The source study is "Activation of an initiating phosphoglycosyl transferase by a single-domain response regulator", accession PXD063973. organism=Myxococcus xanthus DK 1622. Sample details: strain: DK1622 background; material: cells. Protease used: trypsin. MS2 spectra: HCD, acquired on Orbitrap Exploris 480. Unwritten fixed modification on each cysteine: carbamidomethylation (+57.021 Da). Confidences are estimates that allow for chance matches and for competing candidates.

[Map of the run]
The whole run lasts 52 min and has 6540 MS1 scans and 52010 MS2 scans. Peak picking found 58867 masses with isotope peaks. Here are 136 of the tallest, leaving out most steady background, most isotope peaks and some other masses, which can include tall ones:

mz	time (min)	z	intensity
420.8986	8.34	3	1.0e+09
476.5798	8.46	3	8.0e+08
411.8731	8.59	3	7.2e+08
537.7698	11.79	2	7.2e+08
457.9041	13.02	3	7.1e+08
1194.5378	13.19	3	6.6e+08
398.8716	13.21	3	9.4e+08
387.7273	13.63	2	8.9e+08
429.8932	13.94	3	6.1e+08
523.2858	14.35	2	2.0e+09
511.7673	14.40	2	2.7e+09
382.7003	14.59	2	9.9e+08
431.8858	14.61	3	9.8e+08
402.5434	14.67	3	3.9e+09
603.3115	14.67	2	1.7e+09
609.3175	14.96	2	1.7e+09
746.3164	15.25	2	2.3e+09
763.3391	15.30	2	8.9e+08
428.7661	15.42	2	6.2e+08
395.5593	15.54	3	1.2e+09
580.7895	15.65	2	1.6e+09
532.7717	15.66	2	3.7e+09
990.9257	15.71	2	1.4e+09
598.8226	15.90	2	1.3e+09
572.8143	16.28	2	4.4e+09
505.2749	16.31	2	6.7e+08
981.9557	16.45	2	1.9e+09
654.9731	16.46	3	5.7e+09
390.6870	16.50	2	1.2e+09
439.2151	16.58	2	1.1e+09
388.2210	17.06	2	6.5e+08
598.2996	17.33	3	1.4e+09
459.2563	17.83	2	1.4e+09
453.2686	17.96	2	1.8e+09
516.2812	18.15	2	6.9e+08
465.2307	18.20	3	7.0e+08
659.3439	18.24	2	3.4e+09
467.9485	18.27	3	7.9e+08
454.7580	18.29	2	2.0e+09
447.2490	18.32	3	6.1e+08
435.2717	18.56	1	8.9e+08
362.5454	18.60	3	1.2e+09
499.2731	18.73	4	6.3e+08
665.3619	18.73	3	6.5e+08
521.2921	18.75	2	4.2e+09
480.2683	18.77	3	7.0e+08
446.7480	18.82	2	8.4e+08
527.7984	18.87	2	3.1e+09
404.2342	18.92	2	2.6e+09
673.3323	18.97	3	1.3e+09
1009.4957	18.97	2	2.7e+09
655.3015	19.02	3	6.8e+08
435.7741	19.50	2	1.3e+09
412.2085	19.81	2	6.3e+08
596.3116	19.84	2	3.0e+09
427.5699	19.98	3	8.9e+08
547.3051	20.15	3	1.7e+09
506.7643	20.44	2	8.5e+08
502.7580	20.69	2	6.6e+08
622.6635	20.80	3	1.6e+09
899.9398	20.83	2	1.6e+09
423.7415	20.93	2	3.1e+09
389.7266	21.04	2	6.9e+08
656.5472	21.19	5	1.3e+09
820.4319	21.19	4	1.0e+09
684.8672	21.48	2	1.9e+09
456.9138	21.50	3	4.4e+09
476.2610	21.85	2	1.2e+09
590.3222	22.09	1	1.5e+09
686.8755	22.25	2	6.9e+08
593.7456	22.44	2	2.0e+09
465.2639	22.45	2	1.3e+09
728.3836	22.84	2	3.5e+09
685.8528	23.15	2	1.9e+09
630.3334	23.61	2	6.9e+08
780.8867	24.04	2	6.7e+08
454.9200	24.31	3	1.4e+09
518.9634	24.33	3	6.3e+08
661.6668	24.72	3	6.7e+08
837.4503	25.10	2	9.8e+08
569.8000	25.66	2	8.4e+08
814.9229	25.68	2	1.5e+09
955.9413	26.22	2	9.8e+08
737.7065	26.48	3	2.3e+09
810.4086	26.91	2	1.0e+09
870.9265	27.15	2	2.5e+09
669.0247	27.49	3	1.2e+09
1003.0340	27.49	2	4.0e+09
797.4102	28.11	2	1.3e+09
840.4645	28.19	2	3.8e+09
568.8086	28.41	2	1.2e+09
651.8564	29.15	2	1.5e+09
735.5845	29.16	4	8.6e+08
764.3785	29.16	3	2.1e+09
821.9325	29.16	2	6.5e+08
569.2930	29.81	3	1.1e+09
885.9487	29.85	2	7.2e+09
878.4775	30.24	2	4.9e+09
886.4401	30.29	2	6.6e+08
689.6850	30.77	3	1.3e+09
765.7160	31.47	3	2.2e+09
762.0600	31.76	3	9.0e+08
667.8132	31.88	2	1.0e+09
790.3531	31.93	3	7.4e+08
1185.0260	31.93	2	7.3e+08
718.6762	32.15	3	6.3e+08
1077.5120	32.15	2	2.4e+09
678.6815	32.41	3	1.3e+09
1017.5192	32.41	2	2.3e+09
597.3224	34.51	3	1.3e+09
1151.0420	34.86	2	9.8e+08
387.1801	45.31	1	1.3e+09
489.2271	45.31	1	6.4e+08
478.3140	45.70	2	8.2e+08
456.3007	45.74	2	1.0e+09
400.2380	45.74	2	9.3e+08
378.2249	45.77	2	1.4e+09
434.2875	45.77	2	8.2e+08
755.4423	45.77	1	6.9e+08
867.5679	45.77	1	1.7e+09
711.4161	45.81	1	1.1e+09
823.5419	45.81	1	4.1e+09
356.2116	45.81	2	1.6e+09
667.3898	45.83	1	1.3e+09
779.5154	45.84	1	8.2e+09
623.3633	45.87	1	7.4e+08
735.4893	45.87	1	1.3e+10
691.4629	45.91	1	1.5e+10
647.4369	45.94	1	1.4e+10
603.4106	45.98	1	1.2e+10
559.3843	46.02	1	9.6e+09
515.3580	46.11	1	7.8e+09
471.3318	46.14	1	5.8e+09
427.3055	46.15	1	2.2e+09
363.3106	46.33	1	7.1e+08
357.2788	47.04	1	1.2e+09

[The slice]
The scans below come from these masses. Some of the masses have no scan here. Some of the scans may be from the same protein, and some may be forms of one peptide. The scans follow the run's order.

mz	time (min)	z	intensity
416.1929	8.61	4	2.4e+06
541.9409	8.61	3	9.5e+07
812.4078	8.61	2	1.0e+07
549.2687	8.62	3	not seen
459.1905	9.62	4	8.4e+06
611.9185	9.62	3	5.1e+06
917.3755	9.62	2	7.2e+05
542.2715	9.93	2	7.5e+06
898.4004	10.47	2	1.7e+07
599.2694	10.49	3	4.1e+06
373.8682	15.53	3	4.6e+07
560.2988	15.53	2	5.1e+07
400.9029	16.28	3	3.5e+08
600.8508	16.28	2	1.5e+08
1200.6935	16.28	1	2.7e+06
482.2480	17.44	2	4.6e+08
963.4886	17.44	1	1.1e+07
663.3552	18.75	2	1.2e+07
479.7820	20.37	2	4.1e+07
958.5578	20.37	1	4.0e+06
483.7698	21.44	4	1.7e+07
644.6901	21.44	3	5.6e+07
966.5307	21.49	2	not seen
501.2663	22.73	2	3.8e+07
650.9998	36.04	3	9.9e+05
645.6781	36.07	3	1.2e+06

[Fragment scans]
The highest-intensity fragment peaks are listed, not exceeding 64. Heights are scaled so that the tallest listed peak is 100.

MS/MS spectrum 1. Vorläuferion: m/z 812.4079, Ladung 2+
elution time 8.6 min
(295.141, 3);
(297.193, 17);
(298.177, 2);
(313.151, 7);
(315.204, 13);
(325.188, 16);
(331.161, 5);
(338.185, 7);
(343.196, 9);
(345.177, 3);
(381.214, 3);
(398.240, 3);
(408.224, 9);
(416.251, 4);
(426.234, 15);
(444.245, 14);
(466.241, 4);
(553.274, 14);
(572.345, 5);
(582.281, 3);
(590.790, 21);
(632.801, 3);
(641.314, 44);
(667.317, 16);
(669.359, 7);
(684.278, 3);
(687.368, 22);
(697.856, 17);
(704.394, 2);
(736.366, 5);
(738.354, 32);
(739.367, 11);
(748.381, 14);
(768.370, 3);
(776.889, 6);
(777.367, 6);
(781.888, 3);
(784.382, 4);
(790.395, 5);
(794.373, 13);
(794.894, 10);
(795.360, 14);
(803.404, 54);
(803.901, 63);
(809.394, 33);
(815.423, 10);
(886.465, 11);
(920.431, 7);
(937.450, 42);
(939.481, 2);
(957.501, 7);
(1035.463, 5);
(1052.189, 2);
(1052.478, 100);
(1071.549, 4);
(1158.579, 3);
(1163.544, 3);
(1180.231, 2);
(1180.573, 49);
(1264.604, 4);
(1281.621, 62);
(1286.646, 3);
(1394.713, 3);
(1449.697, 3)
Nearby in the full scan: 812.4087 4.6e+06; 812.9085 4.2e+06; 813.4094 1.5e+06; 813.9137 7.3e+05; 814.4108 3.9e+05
Matched peaks:
* 315.204 = a4
* 325.188 = b4-H2O
* 338.185 = y2
* 343.196 = b4
* 345.177 = internal TKD
* 416.251 = a5
* 426.234 = b5-H2O
* 444.245 = b5
* 466.241 = y3
* 553.274 = y4
* 572.345 = b6
* 582.281 = y10-NH3^2
* 590.790 = y10^2
* 632.801 = y11-NH3^2
* 641.314 = y11^2
* 667.317 = y5
* 669.359 = b7-H2O
* 687.368 = b7
* 697.856 = y12^2
* 738.354 = y6
* 748.381 = y13^2
* 776.889 = y14^2
* 803.404 = p-H2O^2
* 803.901 = p-NH3^2
* 809.394 = y7
* 815.423 = b8
* 886.465 = b9
* 920.431 = y8-NH3
* 937.450 = y8
* 957.501 = b10
* 1052.478 = y9
* 1071.549 = b11
* 1158.579 = b12
* 1163.544 = y10-NH3
* 1180.573 = y10
* 1264.604 = y11-NH3
* 1281.621 = y11
* 1286.646 = b13
* 1394.713 = y12
* 1449.697 = b14
Proposed peptide: AGTITKDQAANSQYR [99%]
Source protein: Protein phosphatase/cyclic nucleotide-binding domain protein (MXAN_4398, Q1D452)

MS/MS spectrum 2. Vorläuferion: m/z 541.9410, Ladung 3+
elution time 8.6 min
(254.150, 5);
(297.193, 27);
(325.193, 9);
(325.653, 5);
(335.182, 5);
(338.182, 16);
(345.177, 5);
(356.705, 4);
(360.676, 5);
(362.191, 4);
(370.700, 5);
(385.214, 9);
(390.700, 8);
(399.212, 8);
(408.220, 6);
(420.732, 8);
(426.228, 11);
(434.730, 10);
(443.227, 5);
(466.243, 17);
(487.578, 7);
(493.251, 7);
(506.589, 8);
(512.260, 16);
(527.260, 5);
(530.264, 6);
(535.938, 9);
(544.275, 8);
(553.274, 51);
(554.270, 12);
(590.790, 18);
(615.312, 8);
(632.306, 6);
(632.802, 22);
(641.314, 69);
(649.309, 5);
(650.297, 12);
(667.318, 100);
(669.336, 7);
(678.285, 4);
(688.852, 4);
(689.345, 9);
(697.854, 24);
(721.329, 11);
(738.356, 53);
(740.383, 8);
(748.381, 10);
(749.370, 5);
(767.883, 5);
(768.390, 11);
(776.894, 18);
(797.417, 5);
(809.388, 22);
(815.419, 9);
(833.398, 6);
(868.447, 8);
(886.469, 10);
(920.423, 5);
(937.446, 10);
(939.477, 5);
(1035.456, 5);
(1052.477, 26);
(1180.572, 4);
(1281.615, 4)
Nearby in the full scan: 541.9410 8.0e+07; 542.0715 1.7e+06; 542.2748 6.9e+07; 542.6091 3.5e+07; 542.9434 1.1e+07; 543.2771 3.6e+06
Same neutral mass as scan 1, at another charge and at about the same time. Recurring here: that scan's y9, y10, y10^2, y11, y11^2, y12^2, y13^2 and y14^2.
Matched peaks:
* 325.193 = b4-H2O
* 325.653 = y5-NH3^2
* 335.182 = b7-H2O^2
* 338.182 = y2
* 345.177 = internal TKD
* 360.676 = y6-H2O^2
* 399.212 = b8-H2O^2
* 408.220 = b8^2
* 426.228 = b5-H2O
* 434.730 = b9-H2O^2
* 443.227 = internal KDQA
* 466.243 = y3
* 535.938 = p-H2O^3
* 553.274 = y4
* 590.790 = y10^2
* 632.306 = y11-H2O^2
* 632.802 = y11-NH3^2
* 641.314 = y11^2
* 649.309 = y5-H2O
* 650.297 = y5-NH3
* 667.318 = y5
* 688.852 = y12-H2O^2
* 689.345 = y12-NH3^2
* 697.854 = y12^2
* 721.329 = y6-NH3
* 738.356 = y6
* 748.381 = y13^2
* 767.883 = y14-H2O^2
* 768.390 = y14-NH3^2
* 776.894 = y14^2
* 797.417 = b8-H2O
* 809.388 = y7
* 815.419 = b8
* 868.447 = b9-H2O
* 886.469 = b9
* 920.423 = y8-NH3
* 937.446 = y8
* 939.477 = b10-H2O
* 1035.456 = y9-NH3
* 1052.477 = y9
* 1180.572 = y10
* 1281.615 = y11
Proposed peptide: AGTITKDQAANSQYR [99%]
Source protein: Protein phosphatase/cyclic nucleotide-binding domain protein (MXAN_4398, Q1D452)

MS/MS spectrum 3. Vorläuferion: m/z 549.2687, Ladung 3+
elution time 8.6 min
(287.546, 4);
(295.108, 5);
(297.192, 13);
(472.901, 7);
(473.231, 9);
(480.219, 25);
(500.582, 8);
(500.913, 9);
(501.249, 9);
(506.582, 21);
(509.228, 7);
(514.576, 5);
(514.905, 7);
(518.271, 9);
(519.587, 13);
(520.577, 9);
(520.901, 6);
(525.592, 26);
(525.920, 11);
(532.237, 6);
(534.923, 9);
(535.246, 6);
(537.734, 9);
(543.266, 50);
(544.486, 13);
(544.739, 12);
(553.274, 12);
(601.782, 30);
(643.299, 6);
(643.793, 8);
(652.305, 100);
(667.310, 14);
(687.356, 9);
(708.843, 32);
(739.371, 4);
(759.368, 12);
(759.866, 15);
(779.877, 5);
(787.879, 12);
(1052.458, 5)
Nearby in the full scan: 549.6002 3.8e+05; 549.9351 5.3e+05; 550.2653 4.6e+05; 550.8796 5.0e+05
Matched peaks: none made
Proposed peptide: not identified

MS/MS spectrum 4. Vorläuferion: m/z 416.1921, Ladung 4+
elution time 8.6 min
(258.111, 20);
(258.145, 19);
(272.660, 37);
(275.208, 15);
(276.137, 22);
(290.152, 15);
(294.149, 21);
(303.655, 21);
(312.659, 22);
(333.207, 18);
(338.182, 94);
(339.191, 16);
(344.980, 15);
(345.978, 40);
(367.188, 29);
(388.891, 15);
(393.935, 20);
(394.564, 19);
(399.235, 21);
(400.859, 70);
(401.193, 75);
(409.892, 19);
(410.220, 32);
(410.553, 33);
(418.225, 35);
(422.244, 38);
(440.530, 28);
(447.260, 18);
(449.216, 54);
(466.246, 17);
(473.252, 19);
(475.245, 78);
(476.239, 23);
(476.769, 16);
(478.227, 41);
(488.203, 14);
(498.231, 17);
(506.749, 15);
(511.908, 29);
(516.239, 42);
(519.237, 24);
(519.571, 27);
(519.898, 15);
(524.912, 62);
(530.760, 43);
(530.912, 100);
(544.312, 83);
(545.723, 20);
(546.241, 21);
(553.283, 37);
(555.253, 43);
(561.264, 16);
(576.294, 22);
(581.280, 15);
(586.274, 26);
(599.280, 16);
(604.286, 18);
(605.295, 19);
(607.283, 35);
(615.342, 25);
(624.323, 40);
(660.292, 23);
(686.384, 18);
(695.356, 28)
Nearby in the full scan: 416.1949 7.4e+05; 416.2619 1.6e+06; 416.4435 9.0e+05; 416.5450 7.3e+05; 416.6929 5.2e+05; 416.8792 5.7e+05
Compared with scan 1, this peptide measures about 37.94 Da heavier. Shared peaks include scan 1's y2, y3 and y4. Moved by the same mass, divided by the ion's charge: that scan's y11^2 to 660.292.
Matched peaks:
* 338.182 = y2
* 440.530 = y11^3
* 449.216 = y3-NH3
* 466.246 = y3
* 478.227 = y12^3
* 498.231 = b10^2
* 511.908 = y13^3
* 530.912 = y14^3
* 545.723 = y9^2
* 546.241 = b11-H2O^2
* 553.283 = y4
* 555.253 = b11^2
* 660.292 = y11^2
Proposed peptide: AGTITKDQAANSQYR + a calcium ion in place of two protons (+37.947 Da) (site open) [90%]
Source protein: Protein phosphatase/cyclic nucleotide-binding domain protein (MXAN_4398, Q1D452)

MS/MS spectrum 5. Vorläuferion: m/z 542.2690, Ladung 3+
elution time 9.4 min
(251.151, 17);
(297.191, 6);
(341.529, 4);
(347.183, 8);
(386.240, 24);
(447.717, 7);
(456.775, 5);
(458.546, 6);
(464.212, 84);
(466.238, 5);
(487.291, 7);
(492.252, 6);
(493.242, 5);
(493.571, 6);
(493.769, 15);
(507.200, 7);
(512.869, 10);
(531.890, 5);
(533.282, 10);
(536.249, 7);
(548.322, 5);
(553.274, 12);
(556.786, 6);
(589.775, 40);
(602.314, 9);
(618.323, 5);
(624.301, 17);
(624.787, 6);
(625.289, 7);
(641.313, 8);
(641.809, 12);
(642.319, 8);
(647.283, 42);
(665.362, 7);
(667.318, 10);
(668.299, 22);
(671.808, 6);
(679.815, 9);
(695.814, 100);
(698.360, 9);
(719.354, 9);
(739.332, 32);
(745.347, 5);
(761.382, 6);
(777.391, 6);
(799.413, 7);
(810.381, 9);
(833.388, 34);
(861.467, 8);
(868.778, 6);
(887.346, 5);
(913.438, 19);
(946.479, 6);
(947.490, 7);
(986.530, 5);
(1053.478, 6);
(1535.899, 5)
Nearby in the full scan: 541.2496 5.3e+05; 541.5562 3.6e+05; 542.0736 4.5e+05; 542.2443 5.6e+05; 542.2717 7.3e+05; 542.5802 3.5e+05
Relative to scan 1, the neutral mass is about 0.98 Da heavier. Recurring here: scan 1's y3 and y4. Shifted by that mass, divided by the ion's charge: scan 1's y5 to 668.299, y6 to 739.332, y7 to 810.381, y9 to 1053.478, y11^2 to 641.809.
Matched peaks:
* 466.238 = y3
* 536.249 = y4-NH3
* 553.274 = y4
* 641.809 = y11^2
* 668.299 = y5
* 698.360 = y12^2
* 739.332 = y6
* 777.391 = y14^2
* 810.381 = y7
* 1053.478 = y9
Proposed peptide: AGTITKDQAAN[+0.9840]SQYR [98%]
Source protein: Protein phosphatase/cyclic nucleotide-binding domain protein (MXAN_4398, Q1D452)

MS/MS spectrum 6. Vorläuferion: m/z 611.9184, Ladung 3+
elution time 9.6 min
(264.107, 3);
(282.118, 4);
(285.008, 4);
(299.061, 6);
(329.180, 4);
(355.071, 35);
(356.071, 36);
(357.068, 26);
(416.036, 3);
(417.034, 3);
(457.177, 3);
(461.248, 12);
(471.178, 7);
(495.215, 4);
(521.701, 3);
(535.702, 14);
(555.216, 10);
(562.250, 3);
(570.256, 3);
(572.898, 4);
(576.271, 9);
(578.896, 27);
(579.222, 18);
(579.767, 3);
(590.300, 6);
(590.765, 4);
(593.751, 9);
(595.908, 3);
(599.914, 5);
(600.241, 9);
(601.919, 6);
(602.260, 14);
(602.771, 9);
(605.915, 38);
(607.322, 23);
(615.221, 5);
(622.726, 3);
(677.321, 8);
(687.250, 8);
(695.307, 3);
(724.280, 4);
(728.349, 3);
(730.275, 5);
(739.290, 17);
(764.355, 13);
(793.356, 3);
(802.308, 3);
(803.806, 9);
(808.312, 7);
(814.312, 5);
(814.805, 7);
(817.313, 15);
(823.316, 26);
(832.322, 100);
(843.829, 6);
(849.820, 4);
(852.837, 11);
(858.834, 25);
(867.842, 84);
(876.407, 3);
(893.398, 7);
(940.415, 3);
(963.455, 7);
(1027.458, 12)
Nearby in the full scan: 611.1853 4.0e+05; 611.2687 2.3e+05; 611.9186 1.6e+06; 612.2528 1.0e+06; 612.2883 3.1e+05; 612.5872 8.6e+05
Matched peaks:
* 461.248 = y4
* 555.216 = y16^3
* 570.256 = b7-H2O
* 578.896 = y17^3
* 605.915 = p-H2O^3
* 677.321 = y6
* 739.290 = y14^2
* 764.355 = y7
* 803.806 = y15^2
* 823.316 = y16-H2O^2
* 832.322 = y16^2
* 858.834 = y17-H2O^2
* 867.842 = y17^2
* 893.398 = y8
Proposed peptide: VAGEGSSVSEESSEAQSR plus a calcium ion in place of two protons (+37.947 Da), site not determined [90%]
Source protein: Protein phosphatase/cyclic nucleotide-binding domain protein (MXAN_4398, Q1D452)

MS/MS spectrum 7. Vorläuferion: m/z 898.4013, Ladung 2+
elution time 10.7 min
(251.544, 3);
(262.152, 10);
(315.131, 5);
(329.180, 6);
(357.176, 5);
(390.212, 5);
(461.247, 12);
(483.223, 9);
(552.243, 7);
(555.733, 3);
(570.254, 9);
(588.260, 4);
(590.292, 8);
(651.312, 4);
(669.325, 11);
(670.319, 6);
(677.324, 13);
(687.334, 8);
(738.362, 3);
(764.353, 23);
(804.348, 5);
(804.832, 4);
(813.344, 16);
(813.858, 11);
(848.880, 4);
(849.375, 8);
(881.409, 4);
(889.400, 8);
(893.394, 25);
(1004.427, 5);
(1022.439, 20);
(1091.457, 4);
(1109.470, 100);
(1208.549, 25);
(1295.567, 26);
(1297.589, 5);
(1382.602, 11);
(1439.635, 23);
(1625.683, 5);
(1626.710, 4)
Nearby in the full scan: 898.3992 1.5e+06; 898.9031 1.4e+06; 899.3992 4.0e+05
Relative to scan 6, this peptide measures about 37.95 Da lighter. Shared peaks include scan 6's y4, y6, y7 and y8. Moved by the same mass, divided by the ion's charge: that scan's y16^2 to 813.344, y17^2 to 848.880.
Matched peaks:
* 262.152 = y2
* 315.131 = internal AGEG
* 329.180 = a4
* 357.176 = b4
* 390.212 = y3
* 461.247 = y4
* 483.223 = b6-H2O
* 570.254 = b7-H2O
* 588.260 = b7
* 590.292 = y5
* 669.325 = b8-H2O
* 677.324 = y6
* 687.334 = b8
* 764.353 = y7
* 804.348 = y16-H2O^2
* 804.832 = y16-NH3^2
* 813.344 = y16^2
* 848.880 = y17^2
* 849.375 = y17^2 M+1
* 889.400 = p-H2O^2
* 893.394 = y8
* 1004.427 = y9-H2O
* 1022.439 = y9
* 1091.457 = y10-H2O
* 1109.470 = y10
* 1208.549 = y11
* 1295.567 = y12
* 1382.602 = y13
* 1439.635 = y14
* 1625.683 = y16
Proposed peptide: VAGEGSSVSEESSEAQSR [99%]
Source protein: Protein phosphatase/cyclic nucleotide-binding domain protein (MXAN_4398, Q1D452)

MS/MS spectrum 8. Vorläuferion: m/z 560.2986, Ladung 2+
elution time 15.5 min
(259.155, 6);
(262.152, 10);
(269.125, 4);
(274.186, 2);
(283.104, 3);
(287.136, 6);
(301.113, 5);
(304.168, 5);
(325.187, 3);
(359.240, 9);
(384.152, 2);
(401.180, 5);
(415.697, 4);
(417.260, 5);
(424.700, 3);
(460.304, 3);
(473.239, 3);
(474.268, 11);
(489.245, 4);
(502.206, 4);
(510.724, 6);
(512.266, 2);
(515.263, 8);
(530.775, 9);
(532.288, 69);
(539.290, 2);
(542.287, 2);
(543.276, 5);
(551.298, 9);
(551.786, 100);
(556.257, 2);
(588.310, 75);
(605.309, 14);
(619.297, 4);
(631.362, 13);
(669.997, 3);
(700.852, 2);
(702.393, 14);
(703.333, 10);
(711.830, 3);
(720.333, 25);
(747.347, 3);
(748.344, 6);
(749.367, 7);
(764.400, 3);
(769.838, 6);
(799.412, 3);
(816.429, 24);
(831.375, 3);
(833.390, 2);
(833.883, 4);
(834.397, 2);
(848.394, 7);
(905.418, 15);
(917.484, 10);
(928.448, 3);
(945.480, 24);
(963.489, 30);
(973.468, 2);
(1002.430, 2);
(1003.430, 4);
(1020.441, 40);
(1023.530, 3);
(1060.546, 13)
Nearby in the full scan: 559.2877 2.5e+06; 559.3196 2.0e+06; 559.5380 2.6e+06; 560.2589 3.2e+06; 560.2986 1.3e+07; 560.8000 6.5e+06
Matched peaks:
* 287.136 = y2-NH3
* 401.180 = y3-NH3
* 417.260 = b3
* 473.239 = b8^2
* 489.245 = y4
* 515.263 = b4-NH3
* 532.288 = b4
* 551.298 = p-H2O^2
* 551.786 = p-NH3^2
* 588.310 = y5
* 631.362 = b5
* 702.393 = b6
* 703.333 = y6
* 799.412 = b7-NH3
* 816.429 = b7
* 917.484 = a8
* 928.448 = b8-NH3
* 945.480 = b8
* 963.489 = y8
Proposed peptide: RFIDVANER [99%]
Source protein: Protein phosphatase/cyclic nucleotide-binding domain protein (MXAN_4398, Q1D452)

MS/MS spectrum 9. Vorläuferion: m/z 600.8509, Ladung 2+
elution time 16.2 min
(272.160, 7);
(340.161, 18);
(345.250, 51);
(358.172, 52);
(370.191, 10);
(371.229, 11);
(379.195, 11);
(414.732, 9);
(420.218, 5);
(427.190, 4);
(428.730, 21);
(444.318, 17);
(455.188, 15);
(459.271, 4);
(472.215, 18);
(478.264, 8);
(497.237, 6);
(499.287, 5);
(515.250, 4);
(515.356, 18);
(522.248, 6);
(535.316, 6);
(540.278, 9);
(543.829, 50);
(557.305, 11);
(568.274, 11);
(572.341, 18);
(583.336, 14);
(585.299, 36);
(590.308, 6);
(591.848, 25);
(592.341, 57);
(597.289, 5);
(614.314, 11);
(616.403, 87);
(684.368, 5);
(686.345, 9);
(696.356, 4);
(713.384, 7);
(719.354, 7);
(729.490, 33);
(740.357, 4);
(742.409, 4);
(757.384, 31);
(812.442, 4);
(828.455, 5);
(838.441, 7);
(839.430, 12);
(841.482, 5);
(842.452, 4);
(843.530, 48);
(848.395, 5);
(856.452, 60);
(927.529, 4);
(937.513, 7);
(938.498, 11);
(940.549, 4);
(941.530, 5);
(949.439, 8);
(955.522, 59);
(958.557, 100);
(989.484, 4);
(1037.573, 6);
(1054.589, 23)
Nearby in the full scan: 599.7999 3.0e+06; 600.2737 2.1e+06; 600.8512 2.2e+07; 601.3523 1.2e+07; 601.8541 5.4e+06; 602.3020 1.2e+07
Matched peaks:
* 272.160 = internal TAV
* 340.161 = b4-H2O
* 345.250 = y3
* 358.172 = b4
* 370.191 = b8-H2O^2
* 371.229 = internal TAVV
* 379.195 = b8^2
* 420.218 = b9-NH3^2
* 428.730 = b9^2
* 444.318 = y4
* 455.188 = b5-NH3
* 472.215 = b5
* 478.264 = b10^2
* 515.356 = y5
* 535.316 = y10-NH3^2
* 543.829 = y10^2
* 557.305 = a6
* 568.274 = b6-NH3
* 572.341 = y11^2
* 585.299 = b6
* 591.848 = p-H2O^2
* 592.341 = p-NH3^2
* 616.403 = y6
* 686.345 = b7
* 729.490 = y7
* 740.357 = b8-NH3
* 757.384 = b8
* 828.455 = a9
* 838.441 = b9-H2O
* 839.430 = b9-NH3
* 843.530 = y8
* 856.452 = b9
* 927.529 = a10
* 937.513 = b10-H2O
* 938.498 = b10-NH3
* 940.549 = y9-H2O
* 941.530 = y9-NH3
* 955.522 = b10
* 958.557 = y9
* 1054.589 = b11
Proposed peptide: GGKDNITAVVVK [99%]
Source protein: Protein phosphatase/cyclic nucleotide-binding domain protein (MXAN_4398, Q1D452)

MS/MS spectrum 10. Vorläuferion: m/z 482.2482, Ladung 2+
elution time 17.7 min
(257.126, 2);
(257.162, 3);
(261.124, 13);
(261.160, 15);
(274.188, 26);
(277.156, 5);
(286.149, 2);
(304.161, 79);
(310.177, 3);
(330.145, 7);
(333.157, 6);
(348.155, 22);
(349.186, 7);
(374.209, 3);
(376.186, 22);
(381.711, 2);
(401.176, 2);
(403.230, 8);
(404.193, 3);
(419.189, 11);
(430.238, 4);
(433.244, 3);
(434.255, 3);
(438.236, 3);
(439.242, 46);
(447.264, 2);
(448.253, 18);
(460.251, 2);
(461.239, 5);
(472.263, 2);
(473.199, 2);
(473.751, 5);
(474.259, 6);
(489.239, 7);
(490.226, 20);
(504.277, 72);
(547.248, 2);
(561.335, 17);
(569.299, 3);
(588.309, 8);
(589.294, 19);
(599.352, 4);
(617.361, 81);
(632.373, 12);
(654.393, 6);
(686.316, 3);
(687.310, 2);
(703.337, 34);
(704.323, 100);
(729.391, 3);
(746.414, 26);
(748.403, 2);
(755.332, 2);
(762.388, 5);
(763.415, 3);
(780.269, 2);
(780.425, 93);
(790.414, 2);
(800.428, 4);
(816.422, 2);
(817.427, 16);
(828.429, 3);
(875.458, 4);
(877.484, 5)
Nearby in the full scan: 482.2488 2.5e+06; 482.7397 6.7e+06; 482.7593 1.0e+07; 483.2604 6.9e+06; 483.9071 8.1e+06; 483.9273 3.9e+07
Relative to scan 8, the neutral mass is about 156.10 Da lighter. The peaks in common include that scan's y4, y5 and y6. Shifted by that mass: that scan's b3 to 261.160 (b2 here), b4 to 376.186 (b3 here).
Matched peaks:
* 261.160 = b2
* 286.149 = y2-H2O
* 304.161 = y2
* 376.186 = b3
* 401.176 = y3-NH3
* 489.239 = y4
* 588.309 = y5
* 686.316 = y6-NH3
* 703.337 = y6
* 816.422 = y7
Proposed peptide: FIDVANER [99%]
Source protein: Protein phosphatase/cyclic nucleotide-binding domain protein (MXAN_4398, Q1D452)

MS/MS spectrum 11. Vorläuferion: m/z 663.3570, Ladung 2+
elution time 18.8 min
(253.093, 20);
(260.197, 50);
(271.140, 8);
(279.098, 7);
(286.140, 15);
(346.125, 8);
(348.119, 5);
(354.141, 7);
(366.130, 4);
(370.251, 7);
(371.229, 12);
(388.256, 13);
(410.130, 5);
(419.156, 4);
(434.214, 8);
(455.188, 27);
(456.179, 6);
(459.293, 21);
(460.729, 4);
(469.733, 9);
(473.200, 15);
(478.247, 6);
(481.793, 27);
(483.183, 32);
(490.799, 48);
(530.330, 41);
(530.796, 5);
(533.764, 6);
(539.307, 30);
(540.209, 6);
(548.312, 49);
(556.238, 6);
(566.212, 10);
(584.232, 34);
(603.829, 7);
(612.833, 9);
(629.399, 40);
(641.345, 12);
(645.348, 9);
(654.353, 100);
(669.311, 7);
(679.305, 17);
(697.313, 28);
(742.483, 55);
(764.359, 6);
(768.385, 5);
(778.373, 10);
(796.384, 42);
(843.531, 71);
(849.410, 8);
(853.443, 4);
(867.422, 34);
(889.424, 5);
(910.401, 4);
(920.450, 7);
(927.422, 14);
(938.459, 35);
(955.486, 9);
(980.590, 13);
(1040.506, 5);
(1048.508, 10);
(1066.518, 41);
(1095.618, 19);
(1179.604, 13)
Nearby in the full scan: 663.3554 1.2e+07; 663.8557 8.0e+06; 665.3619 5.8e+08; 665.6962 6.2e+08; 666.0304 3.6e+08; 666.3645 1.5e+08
Matched peaks:
* 253.093 = internal DH
* 260.197 = y2
* 271.140 = internal AAQ
* 346.125 = b3
* 354.141 = internal DHT
* 371.229 = y3-NH3
* 388.256 = y3
* 434.214 = b8^2
* 455.188 = a4
* 459.293 = y4
* 460.729 = b9-H2O^2
* 469.733 = b9^2
* 481.793 = y9-H2O^2
* 483.183 = b4
* 490.799 = y9^2
* 530.330 = y5
* 533.764 = b10^2
* 539.307 = y10-H2O^2
* 548.312 = y10^2
* 556.238 = a5
* 584.232 = b5
* 603.829 = y11-H2O^2
* 612.833 = y11^2
* 629.399 = y6
* 654.353 = p-H2O^2
* 679.305 = b6-H2O
* 697.313 = b6
* 742.483 = y7
* 768.385 = a7
* 778.373 = b7-H2O
* 796.384 = b7
* 843.531 = y8
* 849.410 = b8-H2O
* 867.422 = b8
* 920.450 = b9-H2O
* 938.459 = b9
* 980.590 = y9
* 1048.508 = b10-H2O
* 1066.518 = b10
* 1095.618 = y10
* 1179.604 = b11
Proposed peptide: TEDHTLVAAQLK [99%]
Source protein: Protein phosphatase/cyclic nucleotide-binding domain protein (MXAN_4398, Q1D452)

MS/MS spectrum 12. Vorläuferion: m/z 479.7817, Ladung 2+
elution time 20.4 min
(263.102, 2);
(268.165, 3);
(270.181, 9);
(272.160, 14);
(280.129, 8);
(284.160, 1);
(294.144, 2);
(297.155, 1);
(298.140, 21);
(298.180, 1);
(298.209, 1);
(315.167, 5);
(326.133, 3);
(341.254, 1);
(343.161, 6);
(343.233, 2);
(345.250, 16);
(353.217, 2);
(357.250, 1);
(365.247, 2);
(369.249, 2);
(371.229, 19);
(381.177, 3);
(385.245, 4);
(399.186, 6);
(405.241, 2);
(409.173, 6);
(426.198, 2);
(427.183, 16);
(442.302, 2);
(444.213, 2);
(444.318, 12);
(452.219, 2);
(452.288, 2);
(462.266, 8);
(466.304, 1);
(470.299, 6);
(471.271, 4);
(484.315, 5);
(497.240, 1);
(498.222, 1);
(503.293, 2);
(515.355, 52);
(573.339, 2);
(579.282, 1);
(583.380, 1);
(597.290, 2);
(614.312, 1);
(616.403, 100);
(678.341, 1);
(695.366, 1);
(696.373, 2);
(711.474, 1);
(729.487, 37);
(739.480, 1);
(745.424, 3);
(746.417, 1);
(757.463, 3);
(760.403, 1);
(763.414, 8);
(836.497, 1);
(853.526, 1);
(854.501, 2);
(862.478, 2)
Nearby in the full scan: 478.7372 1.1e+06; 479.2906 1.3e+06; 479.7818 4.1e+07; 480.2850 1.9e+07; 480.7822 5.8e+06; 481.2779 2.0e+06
Against scan 9, the neutral mass is about 242.14 Da lighter. Shared peaks include that scan's y3, y4, y5, y6 and y7. Shifted by that mass: scan 9's b6 to 343.161 (b3 here), b7 to 444.213 (b4 here), b9 to 614.312 (b6 here).
Matched peaks:
* 270.181 = internal AVV
* 272.160 = internal TAV
* 315.167 = a3
* 326.133 = b3-NH3
* 343.161 = b3
* 345.250 = y3
* 365.247 = y7^2
* 369.249 = internal AVVV
* 371.229 = internal TAVV
* 385.245 = internal ITAV
* 426.198 = b4-H2O
* 427.183 = b4-NH3
* 444.213 = b4
* 444.318 = y4
* 471.271 = p-NH3^2
* 497.240 = b5-H2O
* 498.222 = b5-NH3
* 515.355 = y5
* 597.290 = b6-NH3
* 614.312 = b6
* 616.403 = y6
* 695.366 = b7-H2O
* 711.474 = y7-H2O
* 729.487 = y7
Proposed peptide: DNITAVVVK [99%]
Source protein: Protein phosphatase/cyclic nucleotide-binding domain protein (MXAN_4398, Q1D452)

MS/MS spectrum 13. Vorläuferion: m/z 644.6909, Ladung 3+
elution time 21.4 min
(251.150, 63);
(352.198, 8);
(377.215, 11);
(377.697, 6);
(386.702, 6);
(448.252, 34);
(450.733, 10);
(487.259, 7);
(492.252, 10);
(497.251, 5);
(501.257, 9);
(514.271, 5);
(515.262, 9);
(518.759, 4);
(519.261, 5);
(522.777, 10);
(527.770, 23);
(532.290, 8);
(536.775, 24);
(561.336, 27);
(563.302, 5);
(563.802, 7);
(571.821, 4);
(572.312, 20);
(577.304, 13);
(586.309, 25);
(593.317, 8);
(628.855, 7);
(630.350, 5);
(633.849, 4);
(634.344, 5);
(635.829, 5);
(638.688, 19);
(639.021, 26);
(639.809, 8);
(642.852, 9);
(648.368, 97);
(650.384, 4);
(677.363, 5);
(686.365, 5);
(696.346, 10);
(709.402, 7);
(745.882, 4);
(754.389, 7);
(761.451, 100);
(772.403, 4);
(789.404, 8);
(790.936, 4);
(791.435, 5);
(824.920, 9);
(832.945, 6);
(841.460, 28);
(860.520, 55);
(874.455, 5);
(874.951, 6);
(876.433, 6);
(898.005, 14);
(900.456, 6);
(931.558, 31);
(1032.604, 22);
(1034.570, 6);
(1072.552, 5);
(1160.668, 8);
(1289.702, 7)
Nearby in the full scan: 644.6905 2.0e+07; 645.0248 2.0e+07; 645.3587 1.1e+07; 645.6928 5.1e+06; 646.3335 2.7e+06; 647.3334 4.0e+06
Matched peaks:
* 251.150 = b2
* 352.198 = b3
* 377.215 = y3
* 377.697 = b6-H2O^2
* 386.702 = b6^2
* 448.252 = y4
* 450.733 = b7^2
* 492.252 = b8-H2O^2
* 497.251 = b4-H2O
* 501.257 = b8^2
* 515.262 = b4
* 527.770 = b9-H2O^2
* 536.775 = b9^2
* 561.336 = y5
* 577.304 = b10-H2O^2
* 586.309 = b10^2
* 633.849 = b11-H2O^2
* 634.344 = b11-NH3^2
* 638.688 = p-H2O^3
* 639.021 = p-NH3^3
* 642.852 = b11^2
* 648.368 = y6
* 677.363 = b12-H2O^2
* 686.365 = b12^2
* 709.402 = y13^2
* 754.389 = b6-H2O
* 761.451 = y7
* 772.403 = b6
* 790.936 = y14^2
* 791.435 = y14^2 M+1
* 832.945 = y15-NH3^2
* 841.460 = y15^2
* 860.520 = y8
* 898.005 = y16^2
* 900.456 = b7
* 931.558 = y9
* 1032.604 = y10
* 1072.552 = b9
* 1160.668 = y11
* 1289.702 = y12
Proposed peptide: HLTYKEQTAVLSIATTR [99%]
Source protein: Protein phosphatase/cyclic nucleotide-binding domain protein (MXAN_4398, Q1D452)

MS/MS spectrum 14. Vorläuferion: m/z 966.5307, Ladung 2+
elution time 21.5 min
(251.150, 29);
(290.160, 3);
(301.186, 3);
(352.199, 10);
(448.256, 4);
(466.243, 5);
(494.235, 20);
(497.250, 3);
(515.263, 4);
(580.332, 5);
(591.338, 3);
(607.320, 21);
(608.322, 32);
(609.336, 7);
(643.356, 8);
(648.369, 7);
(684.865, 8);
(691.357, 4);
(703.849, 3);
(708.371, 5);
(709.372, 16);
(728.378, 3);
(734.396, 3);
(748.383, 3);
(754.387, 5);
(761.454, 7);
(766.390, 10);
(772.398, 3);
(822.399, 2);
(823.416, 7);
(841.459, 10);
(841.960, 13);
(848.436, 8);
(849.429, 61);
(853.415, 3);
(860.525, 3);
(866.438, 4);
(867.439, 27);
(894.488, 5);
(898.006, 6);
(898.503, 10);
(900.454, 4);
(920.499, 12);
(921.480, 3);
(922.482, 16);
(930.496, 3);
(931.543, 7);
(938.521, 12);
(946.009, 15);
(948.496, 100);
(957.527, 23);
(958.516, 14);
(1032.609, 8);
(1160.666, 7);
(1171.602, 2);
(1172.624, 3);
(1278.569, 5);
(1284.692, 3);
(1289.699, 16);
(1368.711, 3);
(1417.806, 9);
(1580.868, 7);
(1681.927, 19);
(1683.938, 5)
The same neutral mass as scan 13, at another charge and at about the same time. The peaks in common include that scan's y7, y8, y9, y10, y11, y12, y15^2 and y16^2.
Matched peaks:
* 251.150 = b2
* 352.199 = b3
* 448.256 = y4
* 497.250 = b4-H2O
* 515.263 = b4
* 643.356 = b5
* 648.369 = y6
* 734.396 = b13-NH3^2
* 754.387 = b6-H2O
* 761.454 = y7
* 772.398 = b6
* 841.459 = y15^2
* 841.960 = y15^2 M+1
* 860.525 = y8
* 898.006 = y16^2
* 898.503 = y16^2 M+1
* 900.454 = b7
* 931.543 = y9
* 957.527 = p-H2O^2
* 1032.609 = y10
* 1160.666 = y11
* 1171.602 = b10
* 1284.692 = b11
* 1289.699 = y12
* 1417.806 = y13
* 1580.868 = y14
* 1681.927 = y15
Proposed peptide: HLTYKEQTAVLSIATTR [99%]
Source protein: Protein phosphatase/cyclic nucleotide-binding domain protein (MXAN_4398, Q1D452)

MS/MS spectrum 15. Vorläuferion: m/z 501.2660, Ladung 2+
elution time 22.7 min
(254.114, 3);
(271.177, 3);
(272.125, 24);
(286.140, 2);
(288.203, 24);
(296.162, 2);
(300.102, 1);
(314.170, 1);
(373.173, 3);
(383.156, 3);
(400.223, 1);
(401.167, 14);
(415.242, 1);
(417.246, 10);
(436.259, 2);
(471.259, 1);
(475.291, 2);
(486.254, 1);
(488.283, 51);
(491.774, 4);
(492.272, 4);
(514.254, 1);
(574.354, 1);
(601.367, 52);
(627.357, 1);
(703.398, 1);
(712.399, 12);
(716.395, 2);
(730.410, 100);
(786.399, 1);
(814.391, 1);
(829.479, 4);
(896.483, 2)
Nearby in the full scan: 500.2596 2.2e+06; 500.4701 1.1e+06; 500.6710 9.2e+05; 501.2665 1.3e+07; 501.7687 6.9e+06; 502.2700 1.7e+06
Matched peaks:
* 254.114 = b3-H2O
* 271.177 = y2-NH3
* 272.125 = b3
* 286.140 = internal GVE
* 288.203 = y2
* 296.162 = internal EIA-H2O
* 314.170 = internal EIA
* 373.173 = a4
* 383.156 = b4-H2O
* 400.223 = y3-NH3
* 401.167 = b4
* 415.242 = y7^2
* 417.246 = y3
* 471.259 = y4-NH3
* 486.254 = a5
* 488.283 = y4
* 514.254 = b5
* 601.367 = y5
* 712.399 = y6-H2O
* 730.410 = y6
* 829.479 = y7
Proposed peptide: N[+0.9840]GVEIAELR [99%]
Source protein: Protein phosphatase/cyclic nucleotide-binding domain protein (MXAN_4398, Q1D452)

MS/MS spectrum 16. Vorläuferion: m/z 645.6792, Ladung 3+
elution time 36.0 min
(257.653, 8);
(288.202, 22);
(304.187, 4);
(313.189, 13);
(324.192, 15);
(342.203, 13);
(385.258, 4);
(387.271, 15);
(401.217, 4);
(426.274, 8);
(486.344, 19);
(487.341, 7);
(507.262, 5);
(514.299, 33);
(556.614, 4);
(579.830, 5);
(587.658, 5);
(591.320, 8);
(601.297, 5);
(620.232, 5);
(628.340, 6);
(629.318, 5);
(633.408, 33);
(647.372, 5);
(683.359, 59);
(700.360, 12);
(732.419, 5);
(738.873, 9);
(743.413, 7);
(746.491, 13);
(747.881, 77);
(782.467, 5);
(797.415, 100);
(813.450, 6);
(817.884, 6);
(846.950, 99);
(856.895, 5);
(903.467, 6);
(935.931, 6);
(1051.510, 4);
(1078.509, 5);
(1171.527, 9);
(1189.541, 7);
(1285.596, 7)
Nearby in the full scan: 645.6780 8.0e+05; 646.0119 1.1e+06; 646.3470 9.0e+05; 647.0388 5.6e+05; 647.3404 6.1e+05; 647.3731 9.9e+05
Matched peaks:
* 288.202 = y2
* 324.192 = b3-H2O
* 342.203 = b3
* 387.271 = y3
* 486.344 = y4
* 633.408 = y5
* 683.359 = y12^2
* 738.873 = y13-H2O^2
* 746.491 = y6
* 747.881 = y13^2
* 797.415 = y14^2
* 846.950 = y15^2
* 1171.527 = b11-H2O
* 1189.541 = b11
* 1285.596 = b12-NH3
Proposed peptide: EIVVEGQPGEELFVVIR with a sodium ion in place of a proton (+21.982 Da) (unlocalised) [90%]
Source protein: Protein phosphatase/cyclic nucleotide-binding domain protein (MXAN_4398, Q1D452)

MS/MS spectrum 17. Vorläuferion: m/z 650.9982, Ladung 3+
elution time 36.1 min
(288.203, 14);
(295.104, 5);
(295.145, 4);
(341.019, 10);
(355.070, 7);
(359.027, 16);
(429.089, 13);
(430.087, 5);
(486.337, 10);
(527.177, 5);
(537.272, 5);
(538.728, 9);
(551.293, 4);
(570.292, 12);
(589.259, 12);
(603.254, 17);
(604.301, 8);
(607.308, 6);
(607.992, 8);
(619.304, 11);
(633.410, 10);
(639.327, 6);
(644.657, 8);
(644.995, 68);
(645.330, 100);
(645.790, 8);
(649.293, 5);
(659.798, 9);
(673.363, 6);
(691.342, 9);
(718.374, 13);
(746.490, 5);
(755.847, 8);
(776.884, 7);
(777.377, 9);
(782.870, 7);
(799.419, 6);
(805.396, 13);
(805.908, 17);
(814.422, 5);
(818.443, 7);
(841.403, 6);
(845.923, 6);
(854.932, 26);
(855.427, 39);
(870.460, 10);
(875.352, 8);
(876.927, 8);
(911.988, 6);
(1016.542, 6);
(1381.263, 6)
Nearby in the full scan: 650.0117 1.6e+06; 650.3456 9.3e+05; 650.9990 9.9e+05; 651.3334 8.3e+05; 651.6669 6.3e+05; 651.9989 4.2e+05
Matched peaks:
* 288.203 = y2
* 486.337 = y4
* 570.292 = y15^3
* 633.410 = y5
* 644.995 = p-H2O^3
* 645.330 = p-NH3^3
* 691.342 = y12^2
* 746.490 = y6
* 805.396 = y14^2
* 845.923 = y15-H2O^2
* 854.932 = y15^2
* 855.427 = y15^2 M+1
Proposed peptide: EIVVEGQPGEELFVVIR plus a calcium ion in place of two protons (+37.947 Da), site not determined [40%]
Source protein: Protein phosphatase/cyclic nucleotide-binding domain protein (MXAN_4398, Q1D452), if the peptide is right

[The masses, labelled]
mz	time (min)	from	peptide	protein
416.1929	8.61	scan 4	AGTITKDQAANSQYR + a calcium ion in place of two protons (+37.947 Da) (site open)	Protein phosphatase/cyclic nucleotide-binding domain protein (Q1D452)
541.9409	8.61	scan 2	AGTITKDQAANSQYR	Protein phosphatase/cyclic nucleotide-binding domain protein (Q1D452)
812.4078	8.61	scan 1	AGTITKDQAANSQYR	Protein phosphatase/cyclic nucleotide-binding domain protein (Q1D452)
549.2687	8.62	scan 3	unknown	-
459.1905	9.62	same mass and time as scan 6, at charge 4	VAGEGSSVSEESSEAQSR with a calcium ion in place of two protons (+37.947 Da); the site is not settled	Protein phosphatase/cyclic nucleotide-binding domain protein (Q1D452)
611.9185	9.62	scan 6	VAGEGSSVSEESSEAQSR with a calcium ion in place of two protons (+37.947 Da); the site is not settled	Protein phosphatase/cyclic nucleotide-binding domain protein (Q1D452)
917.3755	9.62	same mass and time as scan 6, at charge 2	VAGEGSSVSEESSEAQSR + a calcium ion in place of two protons (+37.947 Da) (site open)	Protein phosphatase/cyclic nucleotide-binding domain protein (Q1D452)
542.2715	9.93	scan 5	AGTITKDQAAN[+0.9840]SQYR	Protein phosphatase/cyclic nucleotide-binding domain protein (Q1D452)
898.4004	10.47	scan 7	VAGEGSSVSEESSEAQSR	Protein phosphatase/cyclic nucleotide-binding domain protein (Q1D452)
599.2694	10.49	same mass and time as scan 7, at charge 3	VAGEGSSVSEESSEAQSR	Protein phosphatase/cyclic nucleotide-binding domain protein (Q1D452)
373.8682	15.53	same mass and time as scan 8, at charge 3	RFIDVANER	Protein phosphatase/cyclic nucleotide-binding domain protein (Q1D452)
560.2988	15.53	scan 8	RFIDVANER	Protein phosphatase/cyclic nucleotide-binding domain protein (Q1D452)
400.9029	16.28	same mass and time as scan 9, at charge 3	GGKDNITAVVVK	Protein phosphatase/cyclic nucleotide-binding domain protein (Q1D452)
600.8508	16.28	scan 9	GGKDNITAVVVK	Protein phosphatase/cyclic nucleotide-binding domain protein (Q1D452)
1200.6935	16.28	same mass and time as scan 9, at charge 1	GGKDNITAVVVK	Protein phosphatase/cyclic nucleotide-binding domain protein (Q1D452)
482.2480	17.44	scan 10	FIDVANER	Protein phosphatase/cyclic nucleotide-binding domain protein (Q1D452)
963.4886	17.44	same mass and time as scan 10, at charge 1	FIDVANER	Protein phosphatase/cyclic nucleotide-binding domain protein (Q1D452)
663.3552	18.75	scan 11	TEDHTLVAAQLK	Protein phosphatase/cyclic nucleotide-binding domain protein (Q1D452)
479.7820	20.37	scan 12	DNITAVVVK	Protein phosphatase/cyclic nucleotide-binding domain protein (Q1D452)
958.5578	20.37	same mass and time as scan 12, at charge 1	DNITAVVVK	Protein phosphatase/cyclic nucleotide-binding domain protein (Q1D452)
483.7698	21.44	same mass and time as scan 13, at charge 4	HLTYKEQTAVLSIATTR	Protein phosphatase/cyclic nucleotide-binding domain protein (Q1D452)
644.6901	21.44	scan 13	HLTYKEQTAVLSIATTR	Protein phosphatase/cyclic nucleotide-binding domain protein (Q1D452)
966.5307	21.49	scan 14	HLTYKEQTAVLSIATTR	Protein phosphatase/cyclic nucleotide-binding domain protein (Q1D452)
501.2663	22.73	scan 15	N[+0.9840]GVEIAELR	Protein phosphatase/cyclic nucleotide-binding domain protein (Q1D452)
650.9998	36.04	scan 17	EIVVEGQPGEELFVVIR with a calcium ion in place of two protons (+37.947 Da); the site is not settled (only a guess)	Protein phosphatase/cyclic nucleotide-binding domain protein (Q1D452), if the peptide is right
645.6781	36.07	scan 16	EIVVEGQPGEELFVVIR + a sodium ion in place of a proton (+21.982 Da) (site open)	Protein phosphatase/cyclic nucleotide-binding domain protein (Q1D452)

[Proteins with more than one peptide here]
- Scans 1, 2, 4, 5, 6, 7, 8, 9, 10, 11, 12, 13, 14, 15 and 16: 10 peptides of Protein phosphatase/cyclic nucleotide-binding domain protein (MXAN_4398, Q1D452). These scans cover residues 146-172, 231-269, 281-297, 304-320 and 328-336 of its 424 residues. Scan 17 may belong here too.